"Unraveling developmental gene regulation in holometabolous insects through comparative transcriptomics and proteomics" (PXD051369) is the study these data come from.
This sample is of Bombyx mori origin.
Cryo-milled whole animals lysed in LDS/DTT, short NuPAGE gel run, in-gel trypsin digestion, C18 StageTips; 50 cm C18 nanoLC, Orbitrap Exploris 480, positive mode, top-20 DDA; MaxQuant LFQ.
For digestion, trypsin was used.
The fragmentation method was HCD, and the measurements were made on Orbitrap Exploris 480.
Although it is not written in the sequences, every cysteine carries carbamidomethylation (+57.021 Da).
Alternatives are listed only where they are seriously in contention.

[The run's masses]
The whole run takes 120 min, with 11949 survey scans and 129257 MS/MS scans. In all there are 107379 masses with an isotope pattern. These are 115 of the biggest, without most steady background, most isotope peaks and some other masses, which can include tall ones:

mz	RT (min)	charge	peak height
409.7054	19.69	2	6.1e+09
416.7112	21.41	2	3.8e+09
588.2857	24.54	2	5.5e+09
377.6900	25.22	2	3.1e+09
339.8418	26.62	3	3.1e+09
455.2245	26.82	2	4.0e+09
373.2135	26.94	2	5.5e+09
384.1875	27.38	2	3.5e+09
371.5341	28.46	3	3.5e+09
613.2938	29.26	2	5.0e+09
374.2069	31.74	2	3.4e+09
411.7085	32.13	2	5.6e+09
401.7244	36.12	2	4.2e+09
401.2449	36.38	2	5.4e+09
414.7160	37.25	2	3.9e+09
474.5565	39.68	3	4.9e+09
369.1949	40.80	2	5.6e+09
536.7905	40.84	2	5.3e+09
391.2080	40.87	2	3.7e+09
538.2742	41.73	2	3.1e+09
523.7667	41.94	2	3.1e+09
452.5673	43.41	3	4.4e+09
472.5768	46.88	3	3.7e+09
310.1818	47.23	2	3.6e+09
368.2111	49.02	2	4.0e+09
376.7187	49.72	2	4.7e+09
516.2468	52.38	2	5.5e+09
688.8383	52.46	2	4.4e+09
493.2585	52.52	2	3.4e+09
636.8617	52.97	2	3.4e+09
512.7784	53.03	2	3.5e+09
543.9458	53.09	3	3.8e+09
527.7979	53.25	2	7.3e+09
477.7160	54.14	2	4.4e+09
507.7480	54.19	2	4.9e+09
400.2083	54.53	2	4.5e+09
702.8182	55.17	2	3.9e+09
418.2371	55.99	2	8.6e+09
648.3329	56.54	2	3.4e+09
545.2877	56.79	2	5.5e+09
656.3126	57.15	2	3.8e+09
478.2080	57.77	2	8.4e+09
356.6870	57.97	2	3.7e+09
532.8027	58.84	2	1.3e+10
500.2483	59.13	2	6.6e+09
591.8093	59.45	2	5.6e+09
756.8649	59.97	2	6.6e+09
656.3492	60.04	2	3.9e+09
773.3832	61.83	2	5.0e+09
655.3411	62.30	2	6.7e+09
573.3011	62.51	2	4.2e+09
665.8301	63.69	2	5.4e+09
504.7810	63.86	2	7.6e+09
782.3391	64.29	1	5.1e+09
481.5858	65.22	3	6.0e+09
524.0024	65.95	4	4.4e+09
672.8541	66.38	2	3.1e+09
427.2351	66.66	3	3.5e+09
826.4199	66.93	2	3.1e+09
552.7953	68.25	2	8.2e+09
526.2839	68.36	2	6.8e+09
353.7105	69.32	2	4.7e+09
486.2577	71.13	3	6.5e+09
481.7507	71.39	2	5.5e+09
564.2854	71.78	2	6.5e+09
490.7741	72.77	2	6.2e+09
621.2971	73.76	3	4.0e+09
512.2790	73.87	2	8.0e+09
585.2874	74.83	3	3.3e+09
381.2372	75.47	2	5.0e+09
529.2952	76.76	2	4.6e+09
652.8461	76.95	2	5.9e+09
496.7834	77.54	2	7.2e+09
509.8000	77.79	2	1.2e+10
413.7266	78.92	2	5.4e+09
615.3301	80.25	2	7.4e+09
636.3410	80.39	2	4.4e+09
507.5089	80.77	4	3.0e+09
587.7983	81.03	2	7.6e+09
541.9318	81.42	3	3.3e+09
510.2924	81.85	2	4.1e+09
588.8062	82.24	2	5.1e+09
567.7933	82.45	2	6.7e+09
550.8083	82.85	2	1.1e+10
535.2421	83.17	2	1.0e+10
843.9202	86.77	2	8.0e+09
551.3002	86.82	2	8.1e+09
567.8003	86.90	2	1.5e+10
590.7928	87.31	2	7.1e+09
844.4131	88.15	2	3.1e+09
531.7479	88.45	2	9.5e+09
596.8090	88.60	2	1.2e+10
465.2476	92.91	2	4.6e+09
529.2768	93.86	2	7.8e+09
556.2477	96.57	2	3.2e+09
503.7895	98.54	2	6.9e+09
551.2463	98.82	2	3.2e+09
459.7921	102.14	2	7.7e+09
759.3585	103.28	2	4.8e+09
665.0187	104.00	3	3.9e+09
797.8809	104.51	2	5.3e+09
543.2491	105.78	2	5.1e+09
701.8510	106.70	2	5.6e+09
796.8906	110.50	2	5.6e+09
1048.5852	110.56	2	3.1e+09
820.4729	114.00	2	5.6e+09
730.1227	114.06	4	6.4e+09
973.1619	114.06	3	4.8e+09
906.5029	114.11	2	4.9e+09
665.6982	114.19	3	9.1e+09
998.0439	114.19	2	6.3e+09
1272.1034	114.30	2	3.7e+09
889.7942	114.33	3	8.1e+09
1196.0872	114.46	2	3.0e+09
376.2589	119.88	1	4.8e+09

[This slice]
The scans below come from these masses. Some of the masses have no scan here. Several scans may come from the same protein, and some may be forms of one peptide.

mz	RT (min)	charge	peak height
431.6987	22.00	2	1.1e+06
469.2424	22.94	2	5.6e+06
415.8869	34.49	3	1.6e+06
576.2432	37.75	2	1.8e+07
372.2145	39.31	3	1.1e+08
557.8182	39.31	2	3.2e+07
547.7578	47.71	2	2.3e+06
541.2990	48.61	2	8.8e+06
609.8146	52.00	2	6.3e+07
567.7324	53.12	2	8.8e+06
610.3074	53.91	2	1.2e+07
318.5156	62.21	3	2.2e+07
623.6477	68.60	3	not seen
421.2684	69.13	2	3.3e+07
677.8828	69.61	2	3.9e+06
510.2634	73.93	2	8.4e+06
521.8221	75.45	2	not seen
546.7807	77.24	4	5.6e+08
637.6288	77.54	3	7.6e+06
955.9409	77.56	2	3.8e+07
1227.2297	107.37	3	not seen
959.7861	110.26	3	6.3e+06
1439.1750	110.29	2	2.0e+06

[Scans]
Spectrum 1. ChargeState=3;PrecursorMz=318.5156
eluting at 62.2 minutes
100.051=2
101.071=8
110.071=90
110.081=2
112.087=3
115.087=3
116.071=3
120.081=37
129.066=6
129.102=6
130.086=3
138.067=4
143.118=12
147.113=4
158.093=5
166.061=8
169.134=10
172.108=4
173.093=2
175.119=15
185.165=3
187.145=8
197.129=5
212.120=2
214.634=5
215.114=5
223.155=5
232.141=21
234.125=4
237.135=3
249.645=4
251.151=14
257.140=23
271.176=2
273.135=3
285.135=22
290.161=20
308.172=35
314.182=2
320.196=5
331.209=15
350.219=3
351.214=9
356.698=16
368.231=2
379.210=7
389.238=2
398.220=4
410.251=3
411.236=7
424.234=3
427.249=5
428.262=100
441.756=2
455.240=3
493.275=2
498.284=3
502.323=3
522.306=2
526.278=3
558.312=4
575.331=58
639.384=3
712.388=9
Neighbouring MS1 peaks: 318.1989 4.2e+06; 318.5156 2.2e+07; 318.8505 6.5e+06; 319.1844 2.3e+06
Peak labels: y1 175.119 | y2 232.141 | y3 331.209 | y4 428.262 | y4²⁺ 214.634 | y5 575.331 | y6 712.388 | y6²⁺ 356.698 | y8²⁺ 441.756 | b2 129.066 | b4 379.210 | b5 526.278 | y1-NH3 158.093 | y2-NH3 215.114 | y3-NH3 314.182 | y4-H2O 410.251 | y4-NH3 411.236 | a2 101.071 | a4 351.214 | a5 498.284 | int(PV-CO) 169.134 | int(PV) 197.129 | int(LH-CO) 223.155 | int(LH) 251.151 | int(HF-CO) 257.140 | int(HF) 285.135 | int(GLH) 308.172 | int(LHF) 398.220 | int(GLHF) 455.240 | imm. H 110.071 | imm. R-NH3 112.087 | imm. F 120.081
Proposed sequence: AGLHFPVGR - 99%

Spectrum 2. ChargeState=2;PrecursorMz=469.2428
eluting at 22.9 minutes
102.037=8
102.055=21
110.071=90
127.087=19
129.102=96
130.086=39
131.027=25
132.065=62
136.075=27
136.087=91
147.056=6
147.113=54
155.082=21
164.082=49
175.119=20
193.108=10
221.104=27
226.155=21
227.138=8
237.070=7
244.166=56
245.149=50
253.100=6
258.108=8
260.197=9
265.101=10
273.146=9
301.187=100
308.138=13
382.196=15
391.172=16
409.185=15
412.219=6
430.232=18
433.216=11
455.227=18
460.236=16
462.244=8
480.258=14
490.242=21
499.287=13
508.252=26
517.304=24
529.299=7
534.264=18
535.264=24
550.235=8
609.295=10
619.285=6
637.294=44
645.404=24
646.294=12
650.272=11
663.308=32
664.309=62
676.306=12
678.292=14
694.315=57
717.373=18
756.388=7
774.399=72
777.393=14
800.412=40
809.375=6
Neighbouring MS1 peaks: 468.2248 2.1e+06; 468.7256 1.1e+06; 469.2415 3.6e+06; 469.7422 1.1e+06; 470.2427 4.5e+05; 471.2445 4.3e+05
Peak labels: none made
Proposed sequence: no peptide assigned

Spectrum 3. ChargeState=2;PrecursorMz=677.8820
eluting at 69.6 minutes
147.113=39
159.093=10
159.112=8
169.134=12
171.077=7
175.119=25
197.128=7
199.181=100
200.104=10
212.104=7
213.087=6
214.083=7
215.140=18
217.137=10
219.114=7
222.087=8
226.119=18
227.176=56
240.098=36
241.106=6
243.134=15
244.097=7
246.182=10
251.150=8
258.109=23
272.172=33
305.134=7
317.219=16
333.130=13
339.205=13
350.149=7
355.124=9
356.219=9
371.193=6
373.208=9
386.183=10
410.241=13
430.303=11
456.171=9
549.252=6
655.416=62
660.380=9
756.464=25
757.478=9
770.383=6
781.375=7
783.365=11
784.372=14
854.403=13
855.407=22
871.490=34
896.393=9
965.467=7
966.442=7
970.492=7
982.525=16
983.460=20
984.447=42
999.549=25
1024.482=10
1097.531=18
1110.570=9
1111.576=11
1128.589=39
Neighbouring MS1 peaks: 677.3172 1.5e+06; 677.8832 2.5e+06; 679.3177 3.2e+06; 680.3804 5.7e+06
Peak labels: y1 147.113 | y2 246.182 | y3 317.219 | y4 430.303 | y6 655.416 | y7 756.464 | y8 871.490 | y9 999.549 | y10 1128.589 | b2 227.176 | b3 356.219 | y9-NH3 982.525 | a2 199.181 | int(LE-CO) 215.140 | int(PQ) 226.119 | int(EQ-H2O) 240.098 | int(LE) 243.134 | int(EQ) 258.109 | int(PQL) 339.205 | int(LEQ) 371.193 | int(PQLA) 410.241
Proposed sequence: ILEQDTPQLAVK - 99%

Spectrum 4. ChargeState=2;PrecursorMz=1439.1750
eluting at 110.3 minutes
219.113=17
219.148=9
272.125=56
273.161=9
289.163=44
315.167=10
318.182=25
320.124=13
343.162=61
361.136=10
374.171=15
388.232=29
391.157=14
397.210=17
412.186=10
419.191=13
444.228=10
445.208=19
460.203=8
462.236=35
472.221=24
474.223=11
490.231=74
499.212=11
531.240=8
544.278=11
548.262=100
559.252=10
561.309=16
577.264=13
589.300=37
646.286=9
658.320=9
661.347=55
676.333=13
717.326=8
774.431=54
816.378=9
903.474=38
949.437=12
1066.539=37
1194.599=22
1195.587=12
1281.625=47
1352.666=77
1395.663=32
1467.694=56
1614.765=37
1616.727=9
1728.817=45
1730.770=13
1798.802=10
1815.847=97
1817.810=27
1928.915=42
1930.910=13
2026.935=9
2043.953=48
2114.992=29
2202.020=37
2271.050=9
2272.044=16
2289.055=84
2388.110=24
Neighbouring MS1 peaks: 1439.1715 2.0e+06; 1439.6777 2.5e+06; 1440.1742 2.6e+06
Peak labels: y2 289.163 | y3 388.232 | y4 548.262 | y5 661.347 | y6 774.431 | y7 903.474 | y8 1066.539 | y9 1194.599 | y10 1281.625 | y11 1352.666 | y12 1467.694 | y13 1614.765 | y14 1728.817 | y15 1815.847 | y16 1928.915 | y17 2043.953 | y18 2114.992 | y19 2202.020 | y20 2289.055 | y21 2388.110 | b3 272.125 | b4 343.162 | b5 490.231 | b6 589.300 | b7 676.333 | b10 949.437 | y4-NH3 531.240 | y15-NH3 1798.802 | y17-NH3 2026.935 | y20-H2O 2271.050 | y20-NH3 2272.044 | b5-H2O 472.221 | b7-H2O 658.320 | a4 315.167 | a5 462.236 | a6 561.309 | int(AF) 219.113 | int(VAF) 318.182 | int(SSAD) 361.136
Proposed sequence: GDVAFVSSADLSNFDASQYELLCVNR - 99%

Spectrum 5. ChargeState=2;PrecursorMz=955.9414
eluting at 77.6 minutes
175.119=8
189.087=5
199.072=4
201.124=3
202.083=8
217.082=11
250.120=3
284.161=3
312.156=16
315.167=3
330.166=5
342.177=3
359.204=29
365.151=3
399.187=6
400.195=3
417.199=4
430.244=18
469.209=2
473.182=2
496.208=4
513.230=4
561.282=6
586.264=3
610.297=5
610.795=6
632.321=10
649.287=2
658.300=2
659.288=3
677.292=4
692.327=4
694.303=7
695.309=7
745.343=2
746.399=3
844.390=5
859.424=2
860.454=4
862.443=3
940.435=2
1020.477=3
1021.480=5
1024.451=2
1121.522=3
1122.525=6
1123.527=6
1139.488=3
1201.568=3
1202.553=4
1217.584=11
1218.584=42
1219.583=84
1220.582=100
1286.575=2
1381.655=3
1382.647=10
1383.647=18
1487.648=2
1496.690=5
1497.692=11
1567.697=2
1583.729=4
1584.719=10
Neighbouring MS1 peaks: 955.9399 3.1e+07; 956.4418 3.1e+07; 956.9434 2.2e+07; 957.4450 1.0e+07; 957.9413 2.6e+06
Peak labels: y1 175.119 | y3 359.204 | y4 430.244 | y5 561.282 | y6 632.321 | y11 1217.584 | b2 217.082 | b3 330.166 | b4 417.199 | b6 694.303 | y3-NH3 342.177 | b2-H2O 199.072 | b3-H2O 312.156 | b4-H2O 399.187 | b5-H2O 513.230 | a2 189.087 | int(LSN) 315.167 | int(PTCN) 473.182 | int(PTCNI) 586.264
Proposed sequence: DTLSNYPTCNIAMAPSR - 99%

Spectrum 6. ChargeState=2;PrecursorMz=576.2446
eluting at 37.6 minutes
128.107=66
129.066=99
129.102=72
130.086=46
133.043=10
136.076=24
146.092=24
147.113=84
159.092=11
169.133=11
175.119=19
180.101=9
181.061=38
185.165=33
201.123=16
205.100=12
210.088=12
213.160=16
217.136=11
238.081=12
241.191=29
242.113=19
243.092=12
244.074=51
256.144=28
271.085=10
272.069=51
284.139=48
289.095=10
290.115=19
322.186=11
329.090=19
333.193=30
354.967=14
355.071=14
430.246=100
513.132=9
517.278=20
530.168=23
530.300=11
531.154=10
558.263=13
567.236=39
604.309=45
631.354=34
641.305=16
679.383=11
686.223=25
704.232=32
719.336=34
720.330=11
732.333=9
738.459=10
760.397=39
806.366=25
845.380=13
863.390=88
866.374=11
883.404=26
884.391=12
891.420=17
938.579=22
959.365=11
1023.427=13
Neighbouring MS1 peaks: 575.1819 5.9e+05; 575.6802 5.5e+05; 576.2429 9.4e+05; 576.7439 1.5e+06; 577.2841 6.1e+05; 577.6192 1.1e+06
Peak labels: y1 147.113 | y2 333.193 | y3 430.246 | y4 517.278 | y5 604.309 | y6 719.336 | y7 806.366 | y8 863.390 | y9 1023.427 | b2 289.095 | y1-H2O 129.102 | y1-NH3 130.086 | y8-H2O 845.380 | b2-H2O 271.085 | b2-NH3 272.069 | b3-NH3 329.090 | b5-H2O 530.168 | b5-NH3 531.154 | b7-H2O 704.232 | precursor-H2O²⁺ 567.236 | int(PW-CO) 256.144 | int(PW) 284.139 | imm. C(cam) 133.043 | imm. W 159.092
Proposed sequence: QCGSDSSPWK - 99%

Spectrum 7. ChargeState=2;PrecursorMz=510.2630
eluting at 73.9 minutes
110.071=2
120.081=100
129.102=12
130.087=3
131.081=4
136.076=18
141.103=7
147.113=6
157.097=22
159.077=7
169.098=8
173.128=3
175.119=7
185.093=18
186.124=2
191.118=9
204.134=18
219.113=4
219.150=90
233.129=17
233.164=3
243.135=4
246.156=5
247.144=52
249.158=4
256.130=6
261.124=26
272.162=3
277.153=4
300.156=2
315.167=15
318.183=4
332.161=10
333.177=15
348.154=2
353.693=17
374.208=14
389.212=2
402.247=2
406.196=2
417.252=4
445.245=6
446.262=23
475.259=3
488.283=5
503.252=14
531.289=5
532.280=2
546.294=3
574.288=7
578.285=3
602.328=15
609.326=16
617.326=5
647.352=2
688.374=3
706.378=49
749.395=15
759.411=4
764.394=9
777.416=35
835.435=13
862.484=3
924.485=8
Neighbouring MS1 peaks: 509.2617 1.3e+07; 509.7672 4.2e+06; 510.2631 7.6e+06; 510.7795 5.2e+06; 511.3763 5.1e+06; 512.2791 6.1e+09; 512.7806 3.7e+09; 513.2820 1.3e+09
Peak labels: y3 389.212 | b2 261.124 | b3 332.161 | b4 445.245 | b7 759.411 | a2 233.129 | a4 417.252
Proposed sequence: M[Oxidation]LALDAKQN - 30%; or other - 70%

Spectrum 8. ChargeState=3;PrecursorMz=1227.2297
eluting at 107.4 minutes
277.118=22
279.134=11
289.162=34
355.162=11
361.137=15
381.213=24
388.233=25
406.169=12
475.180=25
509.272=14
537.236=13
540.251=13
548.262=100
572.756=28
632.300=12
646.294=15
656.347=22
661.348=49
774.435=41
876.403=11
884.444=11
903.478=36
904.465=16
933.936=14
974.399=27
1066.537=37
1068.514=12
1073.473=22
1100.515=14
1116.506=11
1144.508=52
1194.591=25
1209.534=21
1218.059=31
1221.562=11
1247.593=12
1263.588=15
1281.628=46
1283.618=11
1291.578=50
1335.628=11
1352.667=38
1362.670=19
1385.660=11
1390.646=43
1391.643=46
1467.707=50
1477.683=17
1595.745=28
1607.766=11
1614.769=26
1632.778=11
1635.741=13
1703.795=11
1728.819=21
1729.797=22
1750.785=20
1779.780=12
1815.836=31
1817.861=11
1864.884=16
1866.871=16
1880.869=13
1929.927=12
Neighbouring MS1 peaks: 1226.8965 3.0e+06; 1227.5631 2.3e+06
Peak labels: y2 289.162 | y3 388.233 | y4 548.262 | y5 661.348 | y6 774.435 | y7 903.478 | y8 1066.537 | y9 1194.591 | y10 1281.628 | y11 1352.667 | y12 1467.707 | y13 1614.769 | y14 1728.819 | y15 1815.836 | b8 974.399 | b9 1073.473 | b9²⁺ 537.236 | b10 1144.508 | b10²⁺ 572.756 | b11 1291.578 | b11²⁺ 646.294 | b12 1390.646 | b13 1477.683 | b15 1635.741 | b16 1750.785 | y11-NH3 1335.628 | a10 1116.506 | a11 1263.588 | int(SSAD) 361.137 | b12+i 1391.643
Proposed sequence: CLQEDRGDVAFVSSADLSNFDASQYELLCVNR with an M+1 precursor - 65%; or CLQEDRGDVAFVSSADLSN[Deamidated]FDASQYELLCVNR - 20%; or other - 15%
Either deamidation, or the instrument picked a heavier isotope.

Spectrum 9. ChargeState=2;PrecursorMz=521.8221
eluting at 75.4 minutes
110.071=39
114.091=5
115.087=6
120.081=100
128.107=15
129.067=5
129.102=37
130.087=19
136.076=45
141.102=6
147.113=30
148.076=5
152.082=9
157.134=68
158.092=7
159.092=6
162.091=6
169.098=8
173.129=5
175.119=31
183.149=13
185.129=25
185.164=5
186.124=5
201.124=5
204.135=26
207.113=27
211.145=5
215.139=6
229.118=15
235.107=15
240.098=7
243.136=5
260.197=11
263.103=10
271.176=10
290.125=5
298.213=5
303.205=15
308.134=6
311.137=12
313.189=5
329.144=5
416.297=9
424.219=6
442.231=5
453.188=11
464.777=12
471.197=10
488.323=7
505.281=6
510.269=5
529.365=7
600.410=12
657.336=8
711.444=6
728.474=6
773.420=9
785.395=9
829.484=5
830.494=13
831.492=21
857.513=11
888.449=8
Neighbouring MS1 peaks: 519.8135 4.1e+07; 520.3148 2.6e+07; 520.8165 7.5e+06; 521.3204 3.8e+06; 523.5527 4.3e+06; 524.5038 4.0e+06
Peak labels: y1 147.113 | y2 204.135 | y3 303.205 | y6 600.410 | y7 728.474 | y8 857.513 | b2 185.129 | b4 442.231 | y1-H2O 129.102 | y1-NH3 130.087 | y2-H2O 186.124 | y7-NH3 711.444 | b4-H2O 424.219 | a2 157.134 | int(ALL) 298.213 | int(EQA-H2O) 311.137 | int(QAL) 313.189 | int(EQA) 329.144
Proposed sequence: ALEQALLVGK with an M+1 precursor - 99%

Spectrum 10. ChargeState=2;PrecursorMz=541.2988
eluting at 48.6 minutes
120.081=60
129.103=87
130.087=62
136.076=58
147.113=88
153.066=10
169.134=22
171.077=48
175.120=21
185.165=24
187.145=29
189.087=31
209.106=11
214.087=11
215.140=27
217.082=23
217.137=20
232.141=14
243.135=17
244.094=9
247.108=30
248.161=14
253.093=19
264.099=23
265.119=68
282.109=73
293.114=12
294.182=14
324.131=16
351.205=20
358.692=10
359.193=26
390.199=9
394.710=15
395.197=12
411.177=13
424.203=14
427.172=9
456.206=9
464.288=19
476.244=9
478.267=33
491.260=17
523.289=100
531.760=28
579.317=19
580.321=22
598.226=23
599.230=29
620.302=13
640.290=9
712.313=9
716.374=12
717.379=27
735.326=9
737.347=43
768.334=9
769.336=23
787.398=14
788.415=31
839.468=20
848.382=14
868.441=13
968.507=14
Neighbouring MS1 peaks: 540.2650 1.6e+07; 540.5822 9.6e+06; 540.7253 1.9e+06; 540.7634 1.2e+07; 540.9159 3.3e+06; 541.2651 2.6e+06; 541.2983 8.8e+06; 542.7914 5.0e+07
Peak labels: y1 147.113 | y7 839.468 | y8 968.507 | b2 243.135 | y1-H2O 129.103 | y1-NH3 130.087 | y8-NH3²⁺ 476.244 | a2 215.140
Proposed sequence: IEEALEHIK - 90%
Likely co-fragmented peptide: EYAHDIGFK [z=2] - b2 293.114 | y2 294.182 | y3 351.205 | y4 464.288 | y5 579.317 | y6 716.374

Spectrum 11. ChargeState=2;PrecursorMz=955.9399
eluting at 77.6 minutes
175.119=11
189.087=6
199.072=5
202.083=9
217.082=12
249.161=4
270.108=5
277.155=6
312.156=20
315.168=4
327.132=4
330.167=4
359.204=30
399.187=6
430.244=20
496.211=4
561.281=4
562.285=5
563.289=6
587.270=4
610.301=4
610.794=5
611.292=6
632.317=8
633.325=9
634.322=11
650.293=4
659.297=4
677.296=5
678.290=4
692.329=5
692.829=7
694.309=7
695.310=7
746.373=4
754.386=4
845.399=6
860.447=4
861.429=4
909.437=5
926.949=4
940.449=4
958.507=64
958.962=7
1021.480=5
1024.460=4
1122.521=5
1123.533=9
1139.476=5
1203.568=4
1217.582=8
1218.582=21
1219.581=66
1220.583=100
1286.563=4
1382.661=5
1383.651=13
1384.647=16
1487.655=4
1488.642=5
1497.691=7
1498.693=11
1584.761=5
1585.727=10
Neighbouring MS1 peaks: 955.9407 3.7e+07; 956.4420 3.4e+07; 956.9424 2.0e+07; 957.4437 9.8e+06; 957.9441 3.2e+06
The same precursor as scan 5 and at about the same time. Recurring here: that scan's b3, b6, y1, y3, y4, y5, y6 and y11.
Peak labels: y1 175.119 | y3 359.204 | y4 430.244 | y5 561.281 | y6 632.317 | y11 1217.582 | b2 217.082 | b3 330.167 | b6 694.309 | b2-H2O 199.072 | b3-H2O 312.156 | b4-H2O 399.187 | a2 189.087 | int(LSN) 315.168
Proposed sequence: DTLSNYPTCNIAMAPSR - 99%

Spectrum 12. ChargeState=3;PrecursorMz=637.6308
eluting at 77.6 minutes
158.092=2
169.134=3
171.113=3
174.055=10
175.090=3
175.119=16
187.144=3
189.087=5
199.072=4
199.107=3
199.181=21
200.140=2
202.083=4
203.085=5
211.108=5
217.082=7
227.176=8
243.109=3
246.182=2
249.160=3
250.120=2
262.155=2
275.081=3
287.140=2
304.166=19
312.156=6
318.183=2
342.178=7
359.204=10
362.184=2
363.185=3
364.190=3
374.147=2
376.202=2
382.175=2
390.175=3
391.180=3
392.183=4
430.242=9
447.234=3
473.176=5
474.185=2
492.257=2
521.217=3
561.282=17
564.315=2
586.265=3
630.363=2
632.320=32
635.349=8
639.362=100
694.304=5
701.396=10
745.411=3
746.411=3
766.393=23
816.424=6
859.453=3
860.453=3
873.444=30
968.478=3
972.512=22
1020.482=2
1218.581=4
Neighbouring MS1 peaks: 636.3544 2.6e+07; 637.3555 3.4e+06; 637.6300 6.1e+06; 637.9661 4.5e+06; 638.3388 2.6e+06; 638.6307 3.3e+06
The same neutral mass as scan 5, in a different charge state and at about the same time. Shared peaks include that scan's b2, b6, y1, y3, y4, y5 and y6.
Peak labels: y1 175.119 | y2 262.155 | y3 359.204 | y4 430.242 | y5 561.282 | y6 632.320 | y7 745.411 | y8 859.453 | b2 217.082 | b6 694.304 | y1-NH3 158.092 | y3-NH3 342.178 | b2-H2O 199.072 | b3-H2O 312.156 | a2 189.087 | int(PTCNI) 586.265
Proposed sequence: DTLSNYPTCNIAMAPSR - 99%

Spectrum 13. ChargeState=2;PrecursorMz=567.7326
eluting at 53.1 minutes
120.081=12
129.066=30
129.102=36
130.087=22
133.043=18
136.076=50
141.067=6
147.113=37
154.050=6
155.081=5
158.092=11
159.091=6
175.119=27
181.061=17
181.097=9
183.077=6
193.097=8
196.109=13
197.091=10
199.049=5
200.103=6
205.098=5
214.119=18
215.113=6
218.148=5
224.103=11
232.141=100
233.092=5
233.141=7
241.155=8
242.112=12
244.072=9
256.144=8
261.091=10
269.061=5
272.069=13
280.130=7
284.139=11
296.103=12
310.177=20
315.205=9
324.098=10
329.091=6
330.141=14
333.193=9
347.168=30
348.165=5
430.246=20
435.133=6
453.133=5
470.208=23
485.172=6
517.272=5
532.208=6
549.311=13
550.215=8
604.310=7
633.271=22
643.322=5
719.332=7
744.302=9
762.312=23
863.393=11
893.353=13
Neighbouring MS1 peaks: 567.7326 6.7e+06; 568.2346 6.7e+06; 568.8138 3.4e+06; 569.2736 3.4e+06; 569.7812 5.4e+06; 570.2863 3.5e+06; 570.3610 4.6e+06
Compared with scan 6, this peptide measures about 17.02 Da lighter. Shared peaks include that scan's y1, y2, y3, y4, y5, y6 and y8. Moved by the same mass: scan 6's b2 to 272.069.
Peak labels: y1 147.113 | y2 333.193 | y3 430.246 | y4 517.272 | y5 604.310 | y6 719.332 | y8 863.393 | b2 272.069 | b3 329.091 | y1-H2O 129.102 | y1-NH3 130.087 | a2 244.072 | imm. C(cam) 133.043 | imm. W 159.091
Proposed sequence: [Gln->pyro-Glu]-QCGSDSSPWK - 99%

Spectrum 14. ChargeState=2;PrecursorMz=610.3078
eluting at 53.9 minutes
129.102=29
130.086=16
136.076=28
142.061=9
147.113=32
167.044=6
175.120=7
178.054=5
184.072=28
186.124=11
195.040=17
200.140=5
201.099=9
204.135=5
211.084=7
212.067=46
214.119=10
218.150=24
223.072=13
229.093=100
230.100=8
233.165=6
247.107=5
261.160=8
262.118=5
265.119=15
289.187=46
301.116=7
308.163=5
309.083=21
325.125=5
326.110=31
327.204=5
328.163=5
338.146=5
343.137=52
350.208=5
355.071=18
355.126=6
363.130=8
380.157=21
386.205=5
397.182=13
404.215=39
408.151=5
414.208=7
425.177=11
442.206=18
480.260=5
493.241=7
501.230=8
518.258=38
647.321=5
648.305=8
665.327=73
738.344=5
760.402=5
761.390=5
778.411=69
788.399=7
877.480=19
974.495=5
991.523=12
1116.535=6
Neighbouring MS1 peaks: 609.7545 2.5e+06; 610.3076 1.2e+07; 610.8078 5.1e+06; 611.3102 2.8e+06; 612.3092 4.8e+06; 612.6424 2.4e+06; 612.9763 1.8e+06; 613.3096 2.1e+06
Peak labels: y1 147.113 | y2 218.150 | y3 289.187 | y4 404.215 | y5 518.258 | y6 665.327 | y7 778.411 | y8 877.480 | y9 991.523 | b2 229.093 | b3 343.137 | b4 442.206 | y1-H2O 129.102 | y1-NH3 130.086 | y2-H2O 200.140 | y4-H2O 386.205 | y5-NH3 501.230 | y6-NH3 648.305 | y7-NH3 761.390 | y9-NH3 974.495 | b2-H2O 211.084 | b2-NH3 212.067 | b3-H2O 325.125 | b3-NH3 326.110 | b4-NH3 425.177 | a2 201.099 | a4 414.208 | int(NV-CO) 186.124 | int(NV) 214.119 | int(IF-CO) 233.165 | int(IF) 261.160 | int(FN) 262.118 | int(NN[Deamidated]A) 301.116 | int(NVI) 327.204 | int(NNV) 328.163
Proposed sequence: NNNVIFNN[Deamidated]AAK - 95%

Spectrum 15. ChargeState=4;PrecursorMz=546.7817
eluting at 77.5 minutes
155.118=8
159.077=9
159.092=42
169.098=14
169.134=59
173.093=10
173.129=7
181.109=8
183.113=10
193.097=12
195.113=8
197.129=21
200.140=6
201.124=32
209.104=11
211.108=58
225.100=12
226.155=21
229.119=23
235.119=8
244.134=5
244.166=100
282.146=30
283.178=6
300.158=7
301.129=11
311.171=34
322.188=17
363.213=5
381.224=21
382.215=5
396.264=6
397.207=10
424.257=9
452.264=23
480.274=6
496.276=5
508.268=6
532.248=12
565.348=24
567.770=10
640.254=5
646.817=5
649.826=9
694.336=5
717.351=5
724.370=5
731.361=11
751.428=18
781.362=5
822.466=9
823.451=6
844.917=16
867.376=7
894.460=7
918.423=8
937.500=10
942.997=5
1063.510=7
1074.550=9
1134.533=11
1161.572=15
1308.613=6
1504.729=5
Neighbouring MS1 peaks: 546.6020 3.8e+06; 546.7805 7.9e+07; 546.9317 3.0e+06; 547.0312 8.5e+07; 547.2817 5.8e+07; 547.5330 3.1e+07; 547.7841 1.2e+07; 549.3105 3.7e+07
Peak labels: none made
Proposed sequence: none found

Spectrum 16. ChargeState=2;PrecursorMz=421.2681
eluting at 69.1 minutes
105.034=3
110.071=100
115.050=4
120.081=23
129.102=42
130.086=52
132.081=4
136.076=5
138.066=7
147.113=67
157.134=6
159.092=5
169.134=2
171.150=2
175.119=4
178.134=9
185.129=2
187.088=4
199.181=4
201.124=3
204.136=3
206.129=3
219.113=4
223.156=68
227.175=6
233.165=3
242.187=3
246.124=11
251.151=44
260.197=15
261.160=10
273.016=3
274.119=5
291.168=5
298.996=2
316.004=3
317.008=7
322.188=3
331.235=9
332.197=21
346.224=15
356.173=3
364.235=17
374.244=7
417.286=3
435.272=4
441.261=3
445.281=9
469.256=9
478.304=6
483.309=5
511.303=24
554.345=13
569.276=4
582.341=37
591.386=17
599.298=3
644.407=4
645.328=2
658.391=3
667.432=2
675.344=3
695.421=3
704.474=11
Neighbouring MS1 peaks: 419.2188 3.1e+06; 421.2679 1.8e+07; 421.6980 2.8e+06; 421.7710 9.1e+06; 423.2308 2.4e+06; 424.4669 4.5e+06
Peak labels: y1 147.113 | y2 260.197 | y3 331.235 | y4 478.304 | y5 591.386 | y6 704.474 | b2 251.151 | b3 364.235 | b4 511.303 | b5 582.341 | b6 695.421 | y1-H2O 129.102 | y1-NH3 130.086 | y2-H2O 242.187 | b3-H2O 346.224 | a2 223.156 | a4 483.309 | a5 554.345 | a6 667.432 | int(AI-CO) 157.134 | int(AI) 185.129 | int(IL-CO) 199.181 | int(FA) 219.113 | int(IL) 227.175 | int(LF-CO) 233.165 | int(LF) 261.160 | int(LFA) 332.197 | int(ILF) 374.244 | int(ILFA) 445.281 | imm. H 110.071 | imm. F 120.081
Proposed sequence: HILFAIK - 99%

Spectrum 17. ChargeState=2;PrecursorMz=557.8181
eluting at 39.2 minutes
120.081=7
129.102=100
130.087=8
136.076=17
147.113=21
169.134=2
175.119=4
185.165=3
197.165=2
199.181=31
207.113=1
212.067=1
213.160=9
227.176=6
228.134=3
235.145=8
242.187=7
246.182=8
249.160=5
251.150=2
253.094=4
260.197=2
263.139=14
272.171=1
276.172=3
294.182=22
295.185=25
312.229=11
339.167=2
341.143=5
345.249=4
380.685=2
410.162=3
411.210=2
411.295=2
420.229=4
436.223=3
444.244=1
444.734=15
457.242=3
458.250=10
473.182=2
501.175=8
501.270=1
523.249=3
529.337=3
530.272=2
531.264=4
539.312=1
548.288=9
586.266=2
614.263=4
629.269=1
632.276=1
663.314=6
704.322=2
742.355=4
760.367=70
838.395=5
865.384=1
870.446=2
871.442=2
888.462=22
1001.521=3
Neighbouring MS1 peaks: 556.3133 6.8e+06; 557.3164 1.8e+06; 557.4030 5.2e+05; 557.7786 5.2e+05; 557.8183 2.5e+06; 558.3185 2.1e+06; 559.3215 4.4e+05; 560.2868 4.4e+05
Peak labels: y1 147.113 | y2 260.197 | y3 420.229 | y4 548.288 | y5 663.314 | y6 760.367 | y6²⁺ 380.685 | y7 888.462 | y7²⁺ 444.734 | b2 227.176 | y1-H2O 129.102 | y1-NH3 130.087 | y2-H2O 242.187 | y4-NH3 531.264 | y6-H2O 742.355 | y7-H2O 870.446 | y7-NH3 871.442 | y7-NH3²⁺ 436.223 | a2 199.181 | int(PDQ) 341.143 | int(PDQC) 501.175 | int(PDQCI) 614.263
Proposed sequence: IIKPDQCIK - 99%

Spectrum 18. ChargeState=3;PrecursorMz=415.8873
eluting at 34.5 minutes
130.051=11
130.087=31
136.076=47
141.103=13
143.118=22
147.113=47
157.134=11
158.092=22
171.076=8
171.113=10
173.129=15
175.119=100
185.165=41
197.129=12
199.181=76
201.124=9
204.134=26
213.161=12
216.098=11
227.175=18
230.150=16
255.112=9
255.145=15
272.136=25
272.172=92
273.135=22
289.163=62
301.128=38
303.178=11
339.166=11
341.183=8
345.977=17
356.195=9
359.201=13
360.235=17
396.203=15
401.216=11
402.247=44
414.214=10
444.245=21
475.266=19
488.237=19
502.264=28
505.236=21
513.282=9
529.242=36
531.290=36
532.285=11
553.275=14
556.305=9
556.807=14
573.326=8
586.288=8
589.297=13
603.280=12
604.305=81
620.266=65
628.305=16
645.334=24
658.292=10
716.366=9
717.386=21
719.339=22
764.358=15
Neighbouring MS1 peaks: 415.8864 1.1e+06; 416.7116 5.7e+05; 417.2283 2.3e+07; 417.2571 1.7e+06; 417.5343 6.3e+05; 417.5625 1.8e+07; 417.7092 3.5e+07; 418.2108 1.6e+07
Peak labels: y1 175.119 | y2 289.163 | y3 402.247 | y4 531.290 | y5 645.334 | b2 230.150 | b4 488.237 | y1-NH3 158.092 | y2-NH3 272.136 | y4-H2O 513.282 | y5-NH3 628.305 | b3-H2O 341.183
Proposed sequence: TKEEINELNR - 98%

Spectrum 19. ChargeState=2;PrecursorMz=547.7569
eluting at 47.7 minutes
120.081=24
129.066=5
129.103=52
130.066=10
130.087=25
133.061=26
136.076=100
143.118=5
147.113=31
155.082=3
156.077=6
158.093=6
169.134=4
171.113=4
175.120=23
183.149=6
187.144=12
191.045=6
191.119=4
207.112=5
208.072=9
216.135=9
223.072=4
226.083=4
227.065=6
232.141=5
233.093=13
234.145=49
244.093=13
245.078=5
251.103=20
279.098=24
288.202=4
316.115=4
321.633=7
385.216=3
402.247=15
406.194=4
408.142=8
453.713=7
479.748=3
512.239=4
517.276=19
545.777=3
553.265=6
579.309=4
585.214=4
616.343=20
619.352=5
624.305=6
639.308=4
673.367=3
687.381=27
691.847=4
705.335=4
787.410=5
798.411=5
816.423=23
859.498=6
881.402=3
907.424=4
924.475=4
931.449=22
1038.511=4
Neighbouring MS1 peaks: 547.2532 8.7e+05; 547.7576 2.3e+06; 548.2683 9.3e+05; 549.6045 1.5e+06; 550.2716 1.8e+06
Peak labels: y1 175.120 | y2 288.202 | y3 402.247 | y4 517.276 | y5 616.343 | y6 687.381 | y7 816.423 | y8 931.449 | b2 279.098 | b3 408.142 | y1-NH3 158.093 | y3-NH3 385.216 | y7-H2O 798.411 | a2 251.103 | int(AV-CO) 143.118 | int(AV) 171.113 | int(DE-H2O) 227.065 | int(DE) 245.078 | int(DEA) 316.115 | imm. Y 136.076
Proposed sequence: YDEAVDNLR - 99%

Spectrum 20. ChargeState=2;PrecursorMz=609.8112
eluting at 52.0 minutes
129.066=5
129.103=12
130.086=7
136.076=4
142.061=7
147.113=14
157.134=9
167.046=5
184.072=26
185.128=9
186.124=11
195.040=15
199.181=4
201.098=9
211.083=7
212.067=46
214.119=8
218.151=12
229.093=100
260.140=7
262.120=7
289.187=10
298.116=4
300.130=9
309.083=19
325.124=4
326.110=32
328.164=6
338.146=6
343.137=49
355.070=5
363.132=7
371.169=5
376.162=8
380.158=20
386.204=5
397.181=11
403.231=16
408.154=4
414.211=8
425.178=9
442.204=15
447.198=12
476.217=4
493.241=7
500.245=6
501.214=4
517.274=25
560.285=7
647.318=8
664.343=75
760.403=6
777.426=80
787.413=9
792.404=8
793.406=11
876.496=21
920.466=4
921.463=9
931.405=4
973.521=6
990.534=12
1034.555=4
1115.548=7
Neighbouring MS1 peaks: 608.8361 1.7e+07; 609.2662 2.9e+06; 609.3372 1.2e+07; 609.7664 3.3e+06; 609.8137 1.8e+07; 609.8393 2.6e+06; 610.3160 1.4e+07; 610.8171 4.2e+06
Compared with scan 14, this peptide measures about 0.99 Da lighter. Shared peaks include scan 14's b2, b3, b4, y1, y2 and y3. Shifted by that mass: that scan's y4 to 403.231, y5 to 517.274, y6 to 664.343, y7 to 777.426, y8 to 876.496.
Peak labels: y1 147.113 | y2 218.151 | y3 289.187 | y4 403.231 | y5 517.274 | y6 664.343 | y7 777.426 | y8 876.496 | y9 990.534 | b2 229.093 | b3 343.137 | b4 442.204 | y1-H2O 129.103 | y1-NH3 130.086 | y4-NH3 386.204 | y5-NH3 500.245 | y6-NH3 647.318 | y7-NH3 760.403 | b2-H2O 211.083 | b2-NH3 212.067 | b3-H2O 325.124 | b3-NH3 326.110 | b4-NH3 425.178 | a2 201.098 | a4 414.211 | int(NV-CO) 186.124 | int(NV) 214.119 | int(FN) 262.120 | int(NNA) 300.130 | int(NNV) 328.164 | int(NNAA) 371.169 | int(FNN) 376.162 | int(FNNA) 447.198
Proposed sequence: NNNVIFNNAAK - 90%

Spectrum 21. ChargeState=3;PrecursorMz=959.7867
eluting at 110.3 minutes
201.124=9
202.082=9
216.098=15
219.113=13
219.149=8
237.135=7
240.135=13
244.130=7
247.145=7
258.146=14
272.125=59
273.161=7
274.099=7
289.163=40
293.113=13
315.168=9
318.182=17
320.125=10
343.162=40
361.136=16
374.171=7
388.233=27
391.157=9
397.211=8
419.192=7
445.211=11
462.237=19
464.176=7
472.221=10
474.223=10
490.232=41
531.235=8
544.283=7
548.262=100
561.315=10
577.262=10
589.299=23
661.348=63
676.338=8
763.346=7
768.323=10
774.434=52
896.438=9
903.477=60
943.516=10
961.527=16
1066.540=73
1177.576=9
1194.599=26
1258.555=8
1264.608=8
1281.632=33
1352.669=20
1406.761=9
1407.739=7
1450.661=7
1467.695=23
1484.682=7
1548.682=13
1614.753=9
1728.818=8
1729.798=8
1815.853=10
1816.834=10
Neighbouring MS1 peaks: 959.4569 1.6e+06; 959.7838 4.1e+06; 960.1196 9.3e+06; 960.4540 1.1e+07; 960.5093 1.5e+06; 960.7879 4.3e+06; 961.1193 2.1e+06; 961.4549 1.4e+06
The same neutral mass as scan 4, at another charge and at about the same time. The peaks in common include that scan's y8, y9, y10, y11, y12, y13, y14 and y15.
Peak labels: y2 289.163 | y3 388.233 | y4 548.262 | y5 661.348 | y6 774.434 | y7 903.477 | y8 1066.540 | y9 1194.599 | y10 1281.632 | y11 1352.669 | y12 1467.695 | y13 1614.753 | y14 1728.818 | y15 1815.853 | b3 272.125 | b4 343.162 | b5 490.232 | b6 589.299 | b7 676.338 | y4-NH3 531.235 | y9-NH3 1177.576 | y10-NH3 1264.608 | y12-NH3 1450.661 | b5-H2O 472.221 | a3 244.130 | a4 315.168 | a5 462.237 | int(LS) 201.124 | int(SN) 202.082 | int(SQ) 216.098 | int(AF) 219.113 | int(FV-CO) 219.149 | int(FV) 247.145 | int(YE) 293.113 | int(VAF) 318.182 | int(SSAD) 361.136 | int(SNFD) 464.176
Proposed sequence: GDVAFVSSADLSNFDASQYELLCVNR - 99%

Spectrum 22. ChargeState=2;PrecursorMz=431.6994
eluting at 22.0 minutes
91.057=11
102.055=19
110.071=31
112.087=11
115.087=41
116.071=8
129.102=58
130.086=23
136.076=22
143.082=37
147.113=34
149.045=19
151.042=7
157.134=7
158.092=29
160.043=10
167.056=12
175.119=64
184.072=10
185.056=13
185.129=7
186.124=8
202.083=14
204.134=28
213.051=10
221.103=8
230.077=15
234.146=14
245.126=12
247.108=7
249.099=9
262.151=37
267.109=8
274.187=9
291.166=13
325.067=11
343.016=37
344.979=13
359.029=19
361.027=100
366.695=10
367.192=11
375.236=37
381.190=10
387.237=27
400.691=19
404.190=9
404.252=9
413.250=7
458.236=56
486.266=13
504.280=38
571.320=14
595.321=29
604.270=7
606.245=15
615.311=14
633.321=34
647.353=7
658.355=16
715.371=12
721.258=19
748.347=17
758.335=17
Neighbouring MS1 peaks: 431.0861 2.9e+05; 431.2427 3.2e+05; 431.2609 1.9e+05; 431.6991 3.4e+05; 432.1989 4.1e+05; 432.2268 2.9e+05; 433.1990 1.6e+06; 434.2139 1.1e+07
Peak labels: y1 175.119 | y2 262.151 | y3 375.236 | y4 504.280 | y5 633.321 | y6 748.347 | b2 230.077 | y1-NH3 158.092 | y2-NH3 245.126 | y4-H2O 486.266 | y5-H2O 615.311 | b2-NH3 213.051 | a2 202.083 | imm. E 102.055 | imm. R-NH3 112.087
Proposed sequence: NDEELSR - 95%

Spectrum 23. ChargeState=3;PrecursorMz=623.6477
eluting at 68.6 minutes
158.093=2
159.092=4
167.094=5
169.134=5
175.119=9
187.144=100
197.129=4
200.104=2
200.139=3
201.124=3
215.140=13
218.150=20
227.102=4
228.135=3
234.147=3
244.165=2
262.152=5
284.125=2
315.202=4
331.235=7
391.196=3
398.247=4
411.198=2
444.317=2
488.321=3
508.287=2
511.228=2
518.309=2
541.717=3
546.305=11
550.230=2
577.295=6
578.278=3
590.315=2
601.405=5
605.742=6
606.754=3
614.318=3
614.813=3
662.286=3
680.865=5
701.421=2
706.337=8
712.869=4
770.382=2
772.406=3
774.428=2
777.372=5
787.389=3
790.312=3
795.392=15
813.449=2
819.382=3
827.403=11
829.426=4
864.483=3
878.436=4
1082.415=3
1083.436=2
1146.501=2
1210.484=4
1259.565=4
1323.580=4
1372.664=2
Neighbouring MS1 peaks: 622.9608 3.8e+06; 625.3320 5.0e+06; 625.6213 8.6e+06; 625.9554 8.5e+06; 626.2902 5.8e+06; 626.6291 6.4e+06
Peak labels: none made
Proposed sequence: none found

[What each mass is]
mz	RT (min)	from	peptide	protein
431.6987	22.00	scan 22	NDEELSR	Histone H2A (A0A8R2C9W1)
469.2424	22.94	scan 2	unlabelled	-
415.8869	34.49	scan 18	TKEEINELNR	-
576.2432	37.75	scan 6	QCGSDSSPWK	Transferrin (O97158)
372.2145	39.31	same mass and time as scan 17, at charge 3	IIKPDQCIK	Transferrin (O97158)
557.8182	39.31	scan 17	IIKPDQCIK	Transferrin (O97158)
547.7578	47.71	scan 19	YDEAVDNLR	Gamma-soluble NSF attachment protein (A0A8R1WPC6)
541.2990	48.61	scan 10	IEEALEHIK	Gamma-soluble NSF attachment protein (A0A8R1WPC6)
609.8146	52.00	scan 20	NNNVIFNNAAK	Transferrin (O97158)
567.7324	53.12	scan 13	[Gln->pyro-Glu]-QCGSDSSPWK	Transferrin (O97158)
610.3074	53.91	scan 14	NNNVIFNN[Deamidated]AAK	Transferrin (O97158)
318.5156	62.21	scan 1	AGLHFPVGR	Histone H2A (A0A8R2C9W1)
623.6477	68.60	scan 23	unlabelled	-
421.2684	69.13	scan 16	HILFAIK	Histone H2A (A0A8R2C9W1)
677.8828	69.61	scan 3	ILEQDTPQLAVK	Gamma-soluble NSF attachment protein (A0A8R1WPC6)
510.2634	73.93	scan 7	M[Oxidation]LALDAKQN (only a guess)	DNA-directed RNA polymerase III subunit (A0A8R2DP24), if the peptide is right
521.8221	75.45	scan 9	ALEQALLVGK with an M+1 precursor	Gamma-soluble NSF attachment protein (A0A8R1WPC6)
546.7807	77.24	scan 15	unlabelled	-
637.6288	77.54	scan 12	DTLSNYPTCNIAMAPSR	Transferrin (O97158)
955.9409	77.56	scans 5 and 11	DTLSNYPTCNIAMAPSR	Transferrin (O97158)
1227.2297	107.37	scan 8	CLQEDRGDVAFVSSADLSNFDASQYELLCVNR with an M+1 precursor (uncertain)	Transferrin (O97158)
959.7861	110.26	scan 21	GDVAFVSSADLSNFDASQYELLCVNR	Transferrin (O97158)
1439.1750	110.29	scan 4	GDVAFVSSADLSNFDASQYELLCVNR	Transferrin (O97158)

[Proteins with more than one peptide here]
- Scans 1, 16 and 22: 3 peptides of Histone H2A (101738772, A0A8R2C9W1). These scans cover residues 17-25 and 78-91 of its 119 residues.
- Scans 3, 9, 10 and 19: 4 peptides of Gamma-soluble NSF attachment protein (A0A8R1WPC6). These scans cover residues 5-13, 76-85, 123-134 and 169-177 of its 337 residues.
- Scans 4, 5, 6, 8, 11, 12, 13, 14, 17, 20 and 21: 6 peptides of Transferrin (692564, O97158). These scans cover residues 500-508, 541-582, 588-604 and 645-655 of its 681 residues.